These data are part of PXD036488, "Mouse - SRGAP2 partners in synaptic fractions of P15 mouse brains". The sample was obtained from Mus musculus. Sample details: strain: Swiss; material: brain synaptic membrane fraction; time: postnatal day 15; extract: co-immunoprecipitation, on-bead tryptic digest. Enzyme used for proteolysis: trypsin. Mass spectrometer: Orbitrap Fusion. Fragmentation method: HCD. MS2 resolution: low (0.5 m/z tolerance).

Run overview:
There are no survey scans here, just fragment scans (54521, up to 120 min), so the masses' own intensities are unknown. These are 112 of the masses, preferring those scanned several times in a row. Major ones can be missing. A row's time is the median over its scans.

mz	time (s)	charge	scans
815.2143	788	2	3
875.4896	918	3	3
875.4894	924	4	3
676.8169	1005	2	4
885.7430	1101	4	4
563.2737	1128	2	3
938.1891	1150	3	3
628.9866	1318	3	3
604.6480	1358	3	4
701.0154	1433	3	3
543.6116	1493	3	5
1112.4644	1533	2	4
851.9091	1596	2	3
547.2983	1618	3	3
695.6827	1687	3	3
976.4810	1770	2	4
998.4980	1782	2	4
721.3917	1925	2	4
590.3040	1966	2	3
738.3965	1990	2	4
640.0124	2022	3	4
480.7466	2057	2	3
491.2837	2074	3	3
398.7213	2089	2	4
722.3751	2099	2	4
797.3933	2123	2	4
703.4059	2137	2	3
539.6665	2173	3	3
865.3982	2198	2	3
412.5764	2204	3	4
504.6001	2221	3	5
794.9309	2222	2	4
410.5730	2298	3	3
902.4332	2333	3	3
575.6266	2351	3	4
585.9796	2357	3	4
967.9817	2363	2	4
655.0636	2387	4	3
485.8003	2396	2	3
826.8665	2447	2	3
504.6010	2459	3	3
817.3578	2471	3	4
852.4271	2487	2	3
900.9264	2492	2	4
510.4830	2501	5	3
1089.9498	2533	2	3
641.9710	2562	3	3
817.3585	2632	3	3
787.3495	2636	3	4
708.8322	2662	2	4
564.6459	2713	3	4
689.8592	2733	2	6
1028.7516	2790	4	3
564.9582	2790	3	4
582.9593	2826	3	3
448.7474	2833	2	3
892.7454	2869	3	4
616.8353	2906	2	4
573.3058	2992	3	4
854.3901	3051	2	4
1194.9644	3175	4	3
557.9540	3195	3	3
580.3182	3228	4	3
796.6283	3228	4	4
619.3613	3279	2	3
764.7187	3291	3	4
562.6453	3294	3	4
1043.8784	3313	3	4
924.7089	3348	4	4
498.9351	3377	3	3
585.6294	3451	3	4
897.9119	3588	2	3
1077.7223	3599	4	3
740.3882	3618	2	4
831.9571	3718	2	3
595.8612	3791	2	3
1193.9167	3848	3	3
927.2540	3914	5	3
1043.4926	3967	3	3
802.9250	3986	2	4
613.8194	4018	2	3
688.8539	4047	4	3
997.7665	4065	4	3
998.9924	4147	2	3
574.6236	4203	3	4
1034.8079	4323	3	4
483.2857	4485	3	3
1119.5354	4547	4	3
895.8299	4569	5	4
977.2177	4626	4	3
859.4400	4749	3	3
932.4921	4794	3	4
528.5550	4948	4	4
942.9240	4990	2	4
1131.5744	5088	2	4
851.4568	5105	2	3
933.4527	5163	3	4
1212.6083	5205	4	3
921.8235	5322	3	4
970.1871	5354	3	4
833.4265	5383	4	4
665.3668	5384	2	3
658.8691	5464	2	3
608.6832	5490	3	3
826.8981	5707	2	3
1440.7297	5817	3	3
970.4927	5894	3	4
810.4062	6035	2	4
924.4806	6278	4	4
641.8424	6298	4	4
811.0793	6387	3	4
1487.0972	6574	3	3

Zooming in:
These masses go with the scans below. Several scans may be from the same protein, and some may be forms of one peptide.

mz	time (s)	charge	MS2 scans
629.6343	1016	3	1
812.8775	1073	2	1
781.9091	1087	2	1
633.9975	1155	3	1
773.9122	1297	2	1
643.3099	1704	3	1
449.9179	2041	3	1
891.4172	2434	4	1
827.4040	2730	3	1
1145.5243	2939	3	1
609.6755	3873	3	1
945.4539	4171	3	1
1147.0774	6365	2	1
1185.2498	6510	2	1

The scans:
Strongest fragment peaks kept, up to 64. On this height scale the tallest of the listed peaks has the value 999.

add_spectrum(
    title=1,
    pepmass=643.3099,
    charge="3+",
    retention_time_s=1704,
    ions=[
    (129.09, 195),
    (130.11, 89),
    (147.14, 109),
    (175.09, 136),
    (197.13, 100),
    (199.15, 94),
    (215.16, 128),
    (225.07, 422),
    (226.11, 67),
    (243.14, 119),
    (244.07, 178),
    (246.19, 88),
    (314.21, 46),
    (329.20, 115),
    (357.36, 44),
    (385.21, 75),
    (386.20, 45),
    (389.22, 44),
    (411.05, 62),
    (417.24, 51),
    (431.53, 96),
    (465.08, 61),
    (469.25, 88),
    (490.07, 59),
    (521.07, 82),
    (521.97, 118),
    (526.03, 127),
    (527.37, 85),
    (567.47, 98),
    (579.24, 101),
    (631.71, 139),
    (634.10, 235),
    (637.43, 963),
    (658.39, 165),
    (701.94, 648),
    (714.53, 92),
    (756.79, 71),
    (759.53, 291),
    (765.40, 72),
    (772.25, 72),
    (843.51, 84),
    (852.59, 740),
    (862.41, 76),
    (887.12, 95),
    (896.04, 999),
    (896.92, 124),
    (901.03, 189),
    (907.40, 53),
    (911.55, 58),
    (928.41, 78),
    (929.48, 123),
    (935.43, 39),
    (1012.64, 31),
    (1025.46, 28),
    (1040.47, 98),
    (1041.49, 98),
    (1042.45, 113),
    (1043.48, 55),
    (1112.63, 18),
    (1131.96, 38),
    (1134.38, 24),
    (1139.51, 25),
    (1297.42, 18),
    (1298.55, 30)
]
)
Fragment ions: 175.09 [y1 +R] | 329.20 [y5 2+] | 772.25 [y6 +D] | 658.39 [y11 2+] | 701.94 [y12 2+ +S] | 759.53 [y13 2+ +D] | 852.59 [y14 2+ +W] | 896.04 [y15 2+ +S] | 225.07 [b2 +HS] | 411.05 [b3 +W] | 526.03 [b4 +D] | 928.41 [b8] | 1042.45 [b9 +N] | 521.97 [b9 2+] | 579.24 [b10 2+ +N] | 314.21 [y2-NH3] | 1298.55 [y11-NH3] | 843.51 [y14-H2O 2+] | 887.12 [y15-H2O 2+] | 1025.46 [b9-NH3] | 1139.51 [b10-NH3] | 197.13 [a2] | 637.43 [parent-H2O 3+] | 1043.48 [b9 13C]
Plausible peptides:
1) HSWDSPAFNNDVVQRR | 99%
Source protein: IQ motif and SEC7 domain-containing protein 2 (Iqsec2, Q5DU25)

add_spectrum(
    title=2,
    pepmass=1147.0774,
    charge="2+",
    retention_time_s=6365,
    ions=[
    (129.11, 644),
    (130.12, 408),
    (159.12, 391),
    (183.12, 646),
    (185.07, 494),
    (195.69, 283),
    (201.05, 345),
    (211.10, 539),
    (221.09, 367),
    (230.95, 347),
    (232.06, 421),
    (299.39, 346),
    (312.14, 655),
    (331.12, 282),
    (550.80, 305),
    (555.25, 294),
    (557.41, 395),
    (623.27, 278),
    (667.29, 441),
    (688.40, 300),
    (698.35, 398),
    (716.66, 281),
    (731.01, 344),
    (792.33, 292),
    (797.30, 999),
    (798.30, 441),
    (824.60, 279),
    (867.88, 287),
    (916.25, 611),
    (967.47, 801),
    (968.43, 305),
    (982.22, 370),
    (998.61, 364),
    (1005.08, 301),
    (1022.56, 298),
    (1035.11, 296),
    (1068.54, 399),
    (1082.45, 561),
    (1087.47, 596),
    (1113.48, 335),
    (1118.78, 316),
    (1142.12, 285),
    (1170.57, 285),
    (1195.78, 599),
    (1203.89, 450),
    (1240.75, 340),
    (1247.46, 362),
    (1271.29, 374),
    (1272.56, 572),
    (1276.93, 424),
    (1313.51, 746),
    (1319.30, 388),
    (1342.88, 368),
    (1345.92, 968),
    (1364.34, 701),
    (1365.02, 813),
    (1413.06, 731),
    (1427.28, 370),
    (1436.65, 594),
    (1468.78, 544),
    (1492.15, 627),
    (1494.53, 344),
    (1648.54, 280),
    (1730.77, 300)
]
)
Fragment ions: 232.06 [y2 +GR] | 331.12 [y3 +V] | 797.30 [y8] | 967.47 [y10 +GL] | 1082.45 [y11 +D] | 1195.78 [y12 +L] | 185.07 [b2 +LA] | 555.25 [y5-NH3] | 798.30 [y8 13C] | 968.43 [y10 13C]
Plausible peptides:
1) LASDSQFSDFLDGLGPAQLVGR | 90%
Source protein: Regulating synaptic membrane exocytosis protein 2 (Rims2, Q9EQZ7)

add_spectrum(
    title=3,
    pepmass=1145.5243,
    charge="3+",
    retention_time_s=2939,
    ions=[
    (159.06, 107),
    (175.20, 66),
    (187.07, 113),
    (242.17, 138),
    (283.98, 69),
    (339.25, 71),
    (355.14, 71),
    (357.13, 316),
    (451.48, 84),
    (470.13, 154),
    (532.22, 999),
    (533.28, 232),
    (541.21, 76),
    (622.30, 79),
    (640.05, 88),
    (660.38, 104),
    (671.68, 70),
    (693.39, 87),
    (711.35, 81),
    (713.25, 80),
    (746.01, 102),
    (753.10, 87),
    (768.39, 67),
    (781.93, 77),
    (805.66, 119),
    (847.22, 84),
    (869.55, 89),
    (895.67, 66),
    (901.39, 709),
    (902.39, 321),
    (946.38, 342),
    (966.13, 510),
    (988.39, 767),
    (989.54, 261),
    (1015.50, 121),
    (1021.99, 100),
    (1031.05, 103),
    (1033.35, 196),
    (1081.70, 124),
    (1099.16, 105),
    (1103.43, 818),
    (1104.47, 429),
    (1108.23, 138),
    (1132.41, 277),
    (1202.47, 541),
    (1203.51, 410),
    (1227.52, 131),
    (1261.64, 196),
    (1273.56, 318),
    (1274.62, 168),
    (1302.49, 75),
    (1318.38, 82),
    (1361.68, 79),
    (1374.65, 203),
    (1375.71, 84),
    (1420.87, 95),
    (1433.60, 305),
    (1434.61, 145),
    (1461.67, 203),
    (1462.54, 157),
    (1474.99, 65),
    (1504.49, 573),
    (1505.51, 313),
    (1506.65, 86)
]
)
Fragment ions: 175.20 [y1 +R] | 532.22 [y4 +PPY] | 660.38 [y5 +Q] | 901.39 [y8 +PGS] | 988.39 [y9 +S] | 1103.43 [y10 +D] | 1202.47 [y11 +V] | 1273.56 [y12 +A] | 1374.65 [y13 +T] | 1461.67 [y14 +S] | 966.13 [y19 2+] | 847.22 [b8] | 946.38 [b9 +V] | 1033.35 [b10 +S] | 1132.41 [b11 +V] | 1261.64 [b12 +E] | 1318.38 [b13 +G] | 1433.60 [b14 +D] | 1504.49 [b15 +A] | 753.10 [b15 2+] | 1031.05 [b21 2+] | 1081.70 [b22 2+ +T] | 1021.99 [b21-H2O 2+] | 533.28 [y4 13C] | 902.39 [y8 13C] | 989.54 [y9 13C] | 1104.47 [y10 13C] | 1203.51 [y11 13C] | 1274.62 [y12 13C] | 1375.71 [y13 13C] | 1434.61 [b14 13C] | 1462.54 [y14 13C] | 1505.51 [b15 13C]
Plausible peptides:
1) SDGENSRTVSVEGDAPGSDLSTAVDSPGSQPPYR | 99%
Source protein: a variant or close relative of IQ motif and SEC7 domain-containing protein 2 (Iqsec2, Q5DU25)

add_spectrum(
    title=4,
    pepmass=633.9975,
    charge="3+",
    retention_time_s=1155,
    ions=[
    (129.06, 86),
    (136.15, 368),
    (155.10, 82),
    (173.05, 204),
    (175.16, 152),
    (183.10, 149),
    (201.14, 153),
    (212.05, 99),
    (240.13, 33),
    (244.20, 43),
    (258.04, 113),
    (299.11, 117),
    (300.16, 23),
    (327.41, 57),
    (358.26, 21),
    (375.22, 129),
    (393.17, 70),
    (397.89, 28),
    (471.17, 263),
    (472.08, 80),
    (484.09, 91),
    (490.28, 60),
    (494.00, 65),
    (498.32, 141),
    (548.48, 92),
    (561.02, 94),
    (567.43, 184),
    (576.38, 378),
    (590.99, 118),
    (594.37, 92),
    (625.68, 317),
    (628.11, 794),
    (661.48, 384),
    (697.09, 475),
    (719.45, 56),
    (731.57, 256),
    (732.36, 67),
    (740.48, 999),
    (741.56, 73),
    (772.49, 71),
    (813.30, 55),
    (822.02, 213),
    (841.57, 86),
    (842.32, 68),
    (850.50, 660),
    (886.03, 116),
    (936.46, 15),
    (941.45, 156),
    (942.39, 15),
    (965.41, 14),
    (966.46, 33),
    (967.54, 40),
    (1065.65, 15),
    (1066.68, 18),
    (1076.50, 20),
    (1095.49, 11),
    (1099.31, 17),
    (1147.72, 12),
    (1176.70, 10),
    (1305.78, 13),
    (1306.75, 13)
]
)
Fragment ions: 175.16 [y1 +R] | 498.32 [y8 2+] | 576.38 [y10 2+ +GV] | 625.68 [y11 2+ +V] | 661.48 [y12 2+ +A] | 697.09 [y13 2+ +A] | 740.48 [y14 2+ +S] | 494.00 [y14 3+] | 822.02 [y15 2+ +Y] | 850.50 [y16 2+ +G] | 886.03 [y17 2+ +A] | 590.99 [y17 3+] | 201.14 [b2 +EA] | 258.04 [b3 +G] | 375.22 [b8 2+] | 841.57 [y16-H2O 2+] | 183.10 [b2-H2O] | 240.13 [b3-H2O] | 490.28 [b5-H2O] | 173.05 [a2] | 393.17 [a4] | 567.43 [y10-H2O 2+ or y16 3+] | 628.11 [parent-H2O 3+] | 136.15 [Imm-Y]
Plausible peptides:
1) EAGYSAAVGVGQRPPRER | 99%
Source protein: IQ motif and SEC7 domain-containing protein 2 (Iqsec2, Q5DU25)

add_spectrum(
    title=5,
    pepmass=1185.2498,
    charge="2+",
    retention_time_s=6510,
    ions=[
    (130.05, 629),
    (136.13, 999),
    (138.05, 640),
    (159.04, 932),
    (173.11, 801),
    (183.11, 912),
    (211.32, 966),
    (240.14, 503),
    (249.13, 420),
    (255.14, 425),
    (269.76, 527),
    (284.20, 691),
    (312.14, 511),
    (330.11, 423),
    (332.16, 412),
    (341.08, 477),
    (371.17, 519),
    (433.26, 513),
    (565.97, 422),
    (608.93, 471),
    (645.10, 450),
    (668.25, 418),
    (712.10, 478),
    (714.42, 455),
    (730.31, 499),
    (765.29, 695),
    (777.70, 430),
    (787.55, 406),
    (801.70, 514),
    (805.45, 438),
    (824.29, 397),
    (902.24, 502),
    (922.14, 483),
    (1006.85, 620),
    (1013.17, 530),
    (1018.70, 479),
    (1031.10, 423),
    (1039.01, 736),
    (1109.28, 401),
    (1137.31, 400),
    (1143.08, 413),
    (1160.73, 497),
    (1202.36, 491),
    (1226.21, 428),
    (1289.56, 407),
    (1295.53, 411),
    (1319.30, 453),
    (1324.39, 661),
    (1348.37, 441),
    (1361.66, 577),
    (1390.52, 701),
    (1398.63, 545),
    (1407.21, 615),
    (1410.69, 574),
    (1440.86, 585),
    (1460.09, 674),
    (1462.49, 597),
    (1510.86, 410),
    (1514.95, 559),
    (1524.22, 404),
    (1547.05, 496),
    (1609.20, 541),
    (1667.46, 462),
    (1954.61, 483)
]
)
Fragment ions: no assignments
Plausible peptides: no reliable match

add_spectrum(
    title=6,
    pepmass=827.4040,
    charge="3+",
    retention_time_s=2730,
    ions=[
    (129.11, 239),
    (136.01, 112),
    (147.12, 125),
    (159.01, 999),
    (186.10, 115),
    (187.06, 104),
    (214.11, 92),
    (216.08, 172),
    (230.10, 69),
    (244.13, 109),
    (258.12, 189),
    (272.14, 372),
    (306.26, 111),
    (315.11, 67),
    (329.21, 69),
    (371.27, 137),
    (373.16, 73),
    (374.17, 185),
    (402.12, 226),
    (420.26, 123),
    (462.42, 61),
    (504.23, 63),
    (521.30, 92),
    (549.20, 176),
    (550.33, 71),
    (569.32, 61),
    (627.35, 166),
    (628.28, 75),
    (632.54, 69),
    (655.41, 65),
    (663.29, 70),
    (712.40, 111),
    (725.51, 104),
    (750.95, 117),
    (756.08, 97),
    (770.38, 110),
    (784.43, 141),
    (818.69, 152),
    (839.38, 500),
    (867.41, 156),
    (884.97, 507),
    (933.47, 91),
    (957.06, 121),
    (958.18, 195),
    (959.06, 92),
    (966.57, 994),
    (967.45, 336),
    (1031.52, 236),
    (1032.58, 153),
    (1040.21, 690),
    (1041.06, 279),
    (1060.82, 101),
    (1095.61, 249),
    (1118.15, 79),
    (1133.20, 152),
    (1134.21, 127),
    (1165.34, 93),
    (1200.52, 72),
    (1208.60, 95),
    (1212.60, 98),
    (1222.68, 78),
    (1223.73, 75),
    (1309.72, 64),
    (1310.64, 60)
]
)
Fragment ions: 272.14 [y2 +PR] | 371.27 [y3 +V] | 186.10 [y3 2+] | 627.35 [y5 +QK] | 839.38 [y7 +PD] | 420.26 [y7 2+] | 967.45 [y8 +Q] | 1095.61 [y9 +Q] | 1208.60 [y10 +L] | 1309.72 [y11 +T] | 655.41 [y11 2+] | 756.08 [y13 2+ +SN] | 504.23 [y13 3+] | 784.43 [y14 2+ +G] | 884.97 [y16 2+ +NS] | 966.57 [y17 2+ +Y] | 1040.21 [y18 2+ +F] | 1133.20 [y19 2+ +W] | 216.08 [b3 +SGA] | 402.12 [b4 +W] | 549.20 [b5 +F] | 374.17 [a4] | 712.40 [y12 2+ or b6] | 136.01 [Imm-Y] | 159.01 [Imm-W] | 550.33 [b5 13C] | 628.28 [y5 13C] | 1310.64 [y11 13C]
Plausible peptides:
1) SGAWFYNSGSNTLQQPDQKVPR | 99%
Source protein: Regulating synaptic membrane exocytosis protein 2 (Rims2, Q9EQZ7)

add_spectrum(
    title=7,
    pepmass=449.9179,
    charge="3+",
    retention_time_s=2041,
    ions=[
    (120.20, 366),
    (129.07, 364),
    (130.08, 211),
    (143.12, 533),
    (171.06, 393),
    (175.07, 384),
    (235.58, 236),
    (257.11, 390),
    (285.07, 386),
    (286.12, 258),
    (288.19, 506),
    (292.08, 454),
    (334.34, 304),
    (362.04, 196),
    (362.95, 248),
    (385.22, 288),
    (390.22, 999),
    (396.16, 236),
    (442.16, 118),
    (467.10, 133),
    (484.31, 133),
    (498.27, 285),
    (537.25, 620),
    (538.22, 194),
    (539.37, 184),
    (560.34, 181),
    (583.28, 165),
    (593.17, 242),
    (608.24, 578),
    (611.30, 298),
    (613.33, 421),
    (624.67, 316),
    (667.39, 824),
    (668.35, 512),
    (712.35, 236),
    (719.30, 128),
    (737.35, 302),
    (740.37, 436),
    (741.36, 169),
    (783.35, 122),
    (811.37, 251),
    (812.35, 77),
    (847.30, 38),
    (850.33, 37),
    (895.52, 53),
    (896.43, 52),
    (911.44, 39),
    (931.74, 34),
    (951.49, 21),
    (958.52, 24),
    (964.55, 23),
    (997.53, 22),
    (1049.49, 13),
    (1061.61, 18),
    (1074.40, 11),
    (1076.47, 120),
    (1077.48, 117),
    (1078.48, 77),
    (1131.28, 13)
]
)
Fragment ions: 175.07 [y1 +R] | 390.22 [y3 +SQ] | 537.25 [y4 +F] | 608.24 [y5 +A] | 737.35 [y6 +E] | 850.33 [y7 +I] | 560.34 [y9 2+ +RL] | 624.67 [y10 2+ +E] | 385.22 [b3 +VER] | 498.27 [b4 +L] | 611.30 [b5 +I] | 740.37 [b6 +E] | 811.37 [b7 +A] | 958.52 [b8 +F] | 285.07 [y2-H2O] | 719.30 [y6-H2O] | 120.20 [Imm-F] | 538.22 [y4 13C] | 741.36 [b6 13C] | 812.35 [b7 13C]
Plausible peptides:
1) VERLIEAFSQR | 99%
Source protein: IQ motif and SEC7 domain-containing protein 2 (Iqsec2, Q5DU25) (or a close relative)

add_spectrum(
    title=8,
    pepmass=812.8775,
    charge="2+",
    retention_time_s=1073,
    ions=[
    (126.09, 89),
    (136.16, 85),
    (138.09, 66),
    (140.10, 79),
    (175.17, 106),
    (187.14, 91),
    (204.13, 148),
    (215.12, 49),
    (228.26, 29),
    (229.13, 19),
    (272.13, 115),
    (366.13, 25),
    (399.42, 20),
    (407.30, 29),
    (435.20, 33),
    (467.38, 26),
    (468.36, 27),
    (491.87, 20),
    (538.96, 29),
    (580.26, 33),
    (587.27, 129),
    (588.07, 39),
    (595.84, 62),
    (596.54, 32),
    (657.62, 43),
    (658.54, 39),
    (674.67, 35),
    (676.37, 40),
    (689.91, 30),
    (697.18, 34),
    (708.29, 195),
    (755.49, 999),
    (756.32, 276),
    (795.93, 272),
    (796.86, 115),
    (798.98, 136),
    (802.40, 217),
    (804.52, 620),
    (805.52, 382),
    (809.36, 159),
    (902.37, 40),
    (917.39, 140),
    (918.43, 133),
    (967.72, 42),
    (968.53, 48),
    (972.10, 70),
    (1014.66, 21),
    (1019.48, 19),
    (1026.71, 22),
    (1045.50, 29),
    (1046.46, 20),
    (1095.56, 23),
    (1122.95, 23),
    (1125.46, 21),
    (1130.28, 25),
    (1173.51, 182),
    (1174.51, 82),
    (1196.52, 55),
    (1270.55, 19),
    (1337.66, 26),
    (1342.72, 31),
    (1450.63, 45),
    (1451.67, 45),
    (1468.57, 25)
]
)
Fragment ions: 175.17 [y1 +R] | 580.26 [y4 +YQN] | 708.29 [y6 +GA] | 755.49 [y13 2+] | 215.12 [b2 +DV] | 272.13 [b3 +G] | 435.20 [b4 +Y] | 802.40 [b7 +PNR] | 917.39 [b8 +D] | 1045.50 [b10 +GA] | 1450.63 [b13 +YQN] | 1173.51 [y10-NH3] | 187.14 [a2] | 407.30 [a4] | 587.27 [y10-H2O 2+ or y10-NH3 2+] | 136.16 [Imm-Y] | 1046.46 [b10 13C] | 1174.51 [y10-NH3 13C] | 1451.67 [b13 13C]
Plausible peptides:
1) DVGYPNRDGAYQNR | 99%
Source protein: IQ motif and SEC7 domain-containing protein 2 (Iqsec2, Q5DU25)

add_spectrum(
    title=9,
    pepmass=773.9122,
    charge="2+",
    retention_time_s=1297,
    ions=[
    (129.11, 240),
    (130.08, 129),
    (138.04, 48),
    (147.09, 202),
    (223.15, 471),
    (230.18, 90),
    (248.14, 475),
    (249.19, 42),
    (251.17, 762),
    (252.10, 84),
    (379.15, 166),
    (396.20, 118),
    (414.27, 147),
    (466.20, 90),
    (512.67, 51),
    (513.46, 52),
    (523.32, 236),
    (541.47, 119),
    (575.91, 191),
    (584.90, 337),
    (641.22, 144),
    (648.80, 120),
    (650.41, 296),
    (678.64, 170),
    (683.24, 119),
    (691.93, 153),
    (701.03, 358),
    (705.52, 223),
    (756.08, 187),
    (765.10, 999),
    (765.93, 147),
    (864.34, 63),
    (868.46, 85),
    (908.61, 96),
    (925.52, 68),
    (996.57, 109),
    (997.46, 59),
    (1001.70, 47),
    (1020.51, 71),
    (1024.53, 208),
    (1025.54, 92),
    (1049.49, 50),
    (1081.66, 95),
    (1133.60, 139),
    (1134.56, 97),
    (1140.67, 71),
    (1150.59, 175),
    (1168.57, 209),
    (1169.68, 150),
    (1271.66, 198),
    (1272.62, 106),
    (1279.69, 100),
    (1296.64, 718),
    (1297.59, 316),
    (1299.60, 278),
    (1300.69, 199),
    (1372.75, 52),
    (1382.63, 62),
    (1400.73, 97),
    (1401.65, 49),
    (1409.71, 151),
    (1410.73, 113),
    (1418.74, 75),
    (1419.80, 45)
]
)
Fragment ions: 147.09 [y1 +K] | 248.14 [y2 +T] | 379.15 [y3 +M] | 466.20 [y4 +S] | 523.32 [y5 +G] | 864.34 [y10] | 1020.51 [y11 +R] | 1133.60 [y12 +L] | 1296.64 [y13 +Y] | 648.80 [y13 2+] | 1409.71 [y14 +L] | 705.52 [y14 2+] | 251.17 [b2 +HL] | 414.27 [b3 +Y] | 683.24 [b5 +LR] | 868.46 [b8 +GGA] | 925.52 [b9 +G] | 1024.53 [b10 +V] | 512.67 [b10 2+] | 1081.66 [b11 +G] | 541.47 [b11 2+] | 1168.57 [b12 +S] | 584.90 [b12 2+] | 1299.60 [b13 +M] | 650.41 [b13 2+] | 1400.73 [b14 +T] | 701.03 [b14 2+] | 129.11 [y1-H2O] | 230.18 [y2-H2O] | 1279.69 [y13-NH3] | 396.20 [b3-H2O] | 1150.59 [b12-H2O] | 1382.63 [b14-H2O] | 223.15 [a2] | 996.57 [a10] | 1140.67 [a12] | 1271.66 [a13] | 1372.75 [a14] | 765.10 [parent-H2O 2+] | 1025.54 [b10 13C] | 1134.56 [y12 13C] | 1169.68 [b12 13C] | 1297.59 [y13 13C] | 1300.69 [b13 13C] | 1401.65 [b14 13C] | 1410.73 [y14 13C]
Plausible peptides:
1) HLYLRGGAGVGSMTK | 99%
Source protein: Small ribosomal subunit protein eS19 (Rps19, Q9CZX8)

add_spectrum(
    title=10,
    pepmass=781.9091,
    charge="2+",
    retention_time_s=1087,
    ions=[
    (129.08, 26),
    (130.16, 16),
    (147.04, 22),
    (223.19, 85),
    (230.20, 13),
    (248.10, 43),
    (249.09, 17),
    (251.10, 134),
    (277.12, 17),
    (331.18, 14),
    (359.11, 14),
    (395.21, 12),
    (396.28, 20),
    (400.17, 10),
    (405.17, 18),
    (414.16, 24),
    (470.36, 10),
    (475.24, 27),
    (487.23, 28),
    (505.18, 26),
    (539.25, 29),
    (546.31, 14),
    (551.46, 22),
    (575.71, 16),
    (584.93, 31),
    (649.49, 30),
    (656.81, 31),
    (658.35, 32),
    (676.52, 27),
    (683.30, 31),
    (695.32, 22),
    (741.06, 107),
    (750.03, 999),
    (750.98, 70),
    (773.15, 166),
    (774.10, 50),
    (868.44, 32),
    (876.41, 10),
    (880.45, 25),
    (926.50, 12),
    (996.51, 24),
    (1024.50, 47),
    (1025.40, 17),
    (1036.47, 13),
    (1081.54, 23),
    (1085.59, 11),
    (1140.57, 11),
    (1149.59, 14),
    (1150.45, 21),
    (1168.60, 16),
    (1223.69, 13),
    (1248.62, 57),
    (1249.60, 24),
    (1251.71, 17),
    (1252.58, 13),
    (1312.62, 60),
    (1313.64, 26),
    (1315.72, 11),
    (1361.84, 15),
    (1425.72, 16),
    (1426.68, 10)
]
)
Compared with scan 9, the neutral mass is about 15.99 Da heavier. The peaks in common include scan 9's b5, b8, b10, b11, b12, b12 2+, y1 and y2. Shifted by that mass, divided by the ion's charge: scan 9's b13 2+ to 658.35, y5 to 539.25, y10 to 880.45, y13 to 1312.62, y13 2+ to 656.81.
Fragment ions: 147.04 [y1 +K] | 248.10 [y2 +T] | 539.25 [y5 +GSM(ox)] | 695.32 [y7 +GV] | 880.45 [y10 +GGA] | 1312.62 [y13 +YLR] | 656.81 [y13 2+] | 251.10 [b2 +HL] | 414.16 [b3 +Y] | 683.30 [b5 +LR] | 868.44 [b8 +GGA] | 1024.50 [b10 +GV] | 1081.54 [b11 +G] | 1168.60 [b12 +S] | 584.93 [b12 2+] | 658.35 [b13 2+ +M(ox)] | 129.08 [y1-H2O] | 396.28 [b3-H2O] | 1150.45 [b12-H2O] | 223.19 [a2] | 996.51 [a10] | 773.15 [parent-H2O 2+] | 1025.40 [b10 13C] | 1313.64 [y13 13C]
Plausible peptides:
1) HLYLRGGAGVGSM(ox)TK | 99%
Source protein: Small ribosomal subunit protein eS19 (Rps19, Q9CZX8)

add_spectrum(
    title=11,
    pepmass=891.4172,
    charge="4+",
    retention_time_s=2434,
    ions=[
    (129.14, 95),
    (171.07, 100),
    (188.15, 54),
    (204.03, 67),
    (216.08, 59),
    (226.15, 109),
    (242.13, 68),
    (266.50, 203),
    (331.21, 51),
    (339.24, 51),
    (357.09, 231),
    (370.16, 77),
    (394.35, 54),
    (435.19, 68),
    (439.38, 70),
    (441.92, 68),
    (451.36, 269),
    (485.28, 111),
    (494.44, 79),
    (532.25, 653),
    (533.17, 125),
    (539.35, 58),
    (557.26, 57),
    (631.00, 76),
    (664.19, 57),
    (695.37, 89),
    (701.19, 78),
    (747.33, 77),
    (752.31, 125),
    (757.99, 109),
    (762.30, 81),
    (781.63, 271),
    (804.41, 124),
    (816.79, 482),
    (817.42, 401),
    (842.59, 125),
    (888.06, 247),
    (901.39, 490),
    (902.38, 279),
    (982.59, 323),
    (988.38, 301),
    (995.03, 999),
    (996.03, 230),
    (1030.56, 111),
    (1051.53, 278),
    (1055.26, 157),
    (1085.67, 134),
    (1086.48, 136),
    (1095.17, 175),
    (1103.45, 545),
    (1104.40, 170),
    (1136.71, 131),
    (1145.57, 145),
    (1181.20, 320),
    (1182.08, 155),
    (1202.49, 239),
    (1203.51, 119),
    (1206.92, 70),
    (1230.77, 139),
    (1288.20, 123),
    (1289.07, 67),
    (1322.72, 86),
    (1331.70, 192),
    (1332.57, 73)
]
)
Compared with scan 3, the neutral mass is about 128.09 Da heavier. Shared peaks include scan 3's y4, y8, y9, y10 and y11. Shifted by that mass, divided by the ion's charge: that scan's b15 2+ to 816.79 (b16 2+ here), b21 2+ to 1095.17 (b22 2+ here).
Fragment ions: 435.19 [y3 +PYR] | 532.25 [y4 +P] | 266.50 [y4 2+] | 747.33 [y6 +SQ] | 804.41 [y7 +G] | 901.39 [y8 +P] | 451.36 [y8 2+] | 988.38 [y9 +S] | 1103.45 [y10 +D] | 1202.49 [y11 +V] | 216.08 [b2 +KS] | 331.21 [b3 +D] | 631.00 [b12 2+] | 695.37 [b13 2+ +E] | 816.79 [b16 2+ +GDA] | 995.03 [b20 2+] | 1051.53 [b21 2+ +L] | 1095.17 [b22 2+ +S] | 1181.20 [b24 2+ +TA] | 1230.77 [b25 2+ +V] | 1288.20 [b26 2+ +D] | 1331.70 [b27 2+ +S] | 888.06 [b27 3+] | 370.16 [b4-H2O] | 701.19 [b7-NH3] | 1136.71 [b23-H2O 2+] | 1322.72 [b27-H2O 2+] | 188.15 [a2] | 781.63 [b15 2+ or b24-H2O 3+] | 1145.57 [b23 2+ or y34 3+] | 533.17 [y4 13C] | 902.38 [y8 13C] | 1104.40 [y10 13C] | 1203.51 [y11 13C]
Plausible peptides:
1) KSDGENSRTVSVEGDAPGSDLSTAVDSPGSQPPYR | 99%
Source protein: a variant or close relative of IQ motif and SEC7 domain-containing protein 2 (Iqsec2, Q5DU25)

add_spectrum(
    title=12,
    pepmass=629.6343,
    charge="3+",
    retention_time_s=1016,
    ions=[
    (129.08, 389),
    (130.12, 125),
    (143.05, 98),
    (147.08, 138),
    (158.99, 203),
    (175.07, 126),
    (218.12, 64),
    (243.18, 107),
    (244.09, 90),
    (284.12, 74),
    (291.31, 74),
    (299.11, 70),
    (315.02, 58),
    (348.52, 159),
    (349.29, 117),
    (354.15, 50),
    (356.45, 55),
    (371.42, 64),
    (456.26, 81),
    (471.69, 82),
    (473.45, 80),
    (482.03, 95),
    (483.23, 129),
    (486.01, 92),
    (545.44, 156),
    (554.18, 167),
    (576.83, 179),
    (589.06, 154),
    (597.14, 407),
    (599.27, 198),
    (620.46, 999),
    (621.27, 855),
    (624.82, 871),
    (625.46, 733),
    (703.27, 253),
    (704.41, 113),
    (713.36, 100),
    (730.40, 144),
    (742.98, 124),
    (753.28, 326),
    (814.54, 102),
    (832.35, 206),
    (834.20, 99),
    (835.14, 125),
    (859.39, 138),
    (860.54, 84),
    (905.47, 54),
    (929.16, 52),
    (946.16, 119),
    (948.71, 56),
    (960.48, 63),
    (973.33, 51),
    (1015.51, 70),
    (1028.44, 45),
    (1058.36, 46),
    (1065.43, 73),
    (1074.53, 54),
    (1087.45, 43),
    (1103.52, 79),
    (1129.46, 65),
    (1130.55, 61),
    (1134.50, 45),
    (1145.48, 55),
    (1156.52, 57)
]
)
Fragment ions: 175.07 [y3 2+ +SRS] | 599.27 [y5 +SY] | 753.28 [y7 +GP] | 471.69 [y9 2+ +ST] | 1028.44 [y10 +S] | 315.02 [b3 +RAS] | 730.40 [b7] | 859.39 [b8 +E] | 1134.50 [b11 +SST] | 713.36 [b7-NH3] | 1015.51 [b10-H2O] | 129.08 [a1] | 860.54 [b8 13C]
Plausible peptides:
1) RASQSSLESSTGPSYSRS | 90%
Source protein: Regulating synaptic membrane exocytosis protein 2 (Rims2, Q9EQZ7)

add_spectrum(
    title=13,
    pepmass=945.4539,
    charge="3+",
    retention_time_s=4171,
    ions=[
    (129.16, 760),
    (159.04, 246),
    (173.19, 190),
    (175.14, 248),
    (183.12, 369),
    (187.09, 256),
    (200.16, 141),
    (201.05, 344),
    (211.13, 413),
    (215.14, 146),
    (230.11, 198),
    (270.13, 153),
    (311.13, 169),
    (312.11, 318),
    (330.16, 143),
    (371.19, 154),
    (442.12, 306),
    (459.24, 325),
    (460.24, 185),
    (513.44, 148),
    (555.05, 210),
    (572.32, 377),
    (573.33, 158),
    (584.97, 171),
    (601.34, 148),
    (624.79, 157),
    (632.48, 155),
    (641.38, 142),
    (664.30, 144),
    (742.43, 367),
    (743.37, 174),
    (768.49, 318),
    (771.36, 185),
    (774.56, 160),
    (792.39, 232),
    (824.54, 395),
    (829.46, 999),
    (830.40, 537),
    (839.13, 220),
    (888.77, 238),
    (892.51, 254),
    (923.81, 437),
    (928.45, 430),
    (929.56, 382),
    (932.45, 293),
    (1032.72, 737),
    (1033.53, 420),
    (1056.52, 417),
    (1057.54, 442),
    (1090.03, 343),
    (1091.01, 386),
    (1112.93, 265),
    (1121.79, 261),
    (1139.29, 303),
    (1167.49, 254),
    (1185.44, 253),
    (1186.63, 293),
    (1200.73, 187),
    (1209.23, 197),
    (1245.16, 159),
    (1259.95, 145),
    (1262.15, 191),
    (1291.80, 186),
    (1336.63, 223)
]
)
Fragment ions: no assignments
Plausible peptides: unassigned

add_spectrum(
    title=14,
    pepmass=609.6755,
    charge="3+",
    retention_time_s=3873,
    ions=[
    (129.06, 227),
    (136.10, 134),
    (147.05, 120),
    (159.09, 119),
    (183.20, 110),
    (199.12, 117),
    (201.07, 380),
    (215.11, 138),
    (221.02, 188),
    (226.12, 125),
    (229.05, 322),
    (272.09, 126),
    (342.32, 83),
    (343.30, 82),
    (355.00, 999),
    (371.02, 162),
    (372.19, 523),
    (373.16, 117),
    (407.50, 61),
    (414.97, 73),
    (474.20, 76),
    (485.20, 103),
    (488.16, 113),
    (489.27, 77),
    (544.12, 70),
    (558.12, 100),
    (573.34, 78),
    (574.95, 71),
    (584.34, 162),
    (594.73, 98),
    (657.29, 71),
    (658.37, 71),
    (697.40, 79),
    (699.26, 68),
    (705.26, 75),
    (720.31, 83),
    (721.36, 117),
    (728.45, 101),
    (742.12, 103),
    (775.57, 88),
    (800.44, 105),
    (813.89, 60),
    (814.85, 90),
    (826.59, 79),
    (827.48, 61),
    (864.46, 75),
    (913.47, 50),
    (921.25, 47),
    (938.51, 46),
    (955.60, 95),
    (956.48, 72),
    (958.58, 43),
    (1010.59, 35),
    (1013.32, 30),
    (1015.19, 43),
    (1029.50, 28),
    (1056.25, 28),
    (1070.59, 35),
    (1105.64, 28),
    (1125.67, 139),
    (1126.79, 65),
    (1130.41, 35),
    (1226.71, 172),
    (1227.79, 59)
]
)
Fragment ions: 147.05 [y1 +K] | 372.19 [y3 +PK] | 485.20 [y4 +I] | 584.34 [y5 +V] | 697.40 [y6 +I] | 826.59 [y7 +E] | 955.60 [y8 +E] | 1125.67 [y10 +GI] | 1226.71 [y11 +T] | 800.44 [y15 2+] | 864.46 [y16 2+ +E] | 229.05 [b2 +VE] | 488.16 [b5 +GSD] | 1130.41 [b11] | 129.06 [y1-H2O] | 938.51 [y8-NH3] | 371.02 [b8-H2O 2+] | 201.07 [a2] | 956.48 [y8 13C] | 1126.79 [y10 13C] | 1227.79 [y11 13C]
Plausible peptides:
1) VEGSDITGIEEIVIPKK | 99%
Source protein: Small ribosomal subunit protein mS39 (Ptcd3, Q14C51)

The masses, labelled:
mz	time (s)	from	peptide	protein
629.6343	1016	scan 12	RASQSSLESSTGPSYSRS	Rims2
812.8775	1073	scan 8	DVGYPNRDGAYQNR	Iqsec2
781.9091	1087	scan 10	HLYLRGGAGVGSM(ox)TK	Rps19
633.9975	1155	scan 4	EAGYSAAVGVGQRPPRER	Iqsec2
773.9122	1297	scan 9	HLYLRGGAGVGSMTK	Rps19
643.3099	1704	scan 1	HSWDSPAFNNDVVQRR	Iqsec2
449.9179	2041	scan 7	VERLIEAFSQR	Iqsec2 (or a close relative)
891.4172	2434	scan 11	KSDGENSRTVSVEGDAPGSDLSTAVDSPGSQPPYR	a variant or close relative of Iqsec2
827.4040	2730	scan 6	SGAWFYNSGSNTLQQPDQKVPR	Rims2
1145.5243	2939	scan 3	SDGENSRTVSVEGDAPGSDLSTAVDSPGSQPPYR	a variant or close relative of Iqsec2
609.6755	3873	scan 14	VEGSDITGIEEIVIPKK	Ptcd3
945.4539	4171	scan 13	unknown	-
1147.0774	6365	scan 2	LASDSQFSDFLDGLGPAQLVGR	Rims2
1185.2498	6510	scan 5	unknown	-

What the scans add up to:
- Scans 1, 3, 4, 7, 8 and 11: 6 peptides of IQ motif and SEC7 domain-containing protein 2 (Iqsec2, Q5DU25) or of its close relatives.
- Scans 2, 6 and 12: 3 peptides of Regulating synaptic membrane exocytosis protein 2 (Rims2, Q9EQZ7). These scans cover residues 187-208, 1348-1369 and 1513-1530 of its 1530 residues.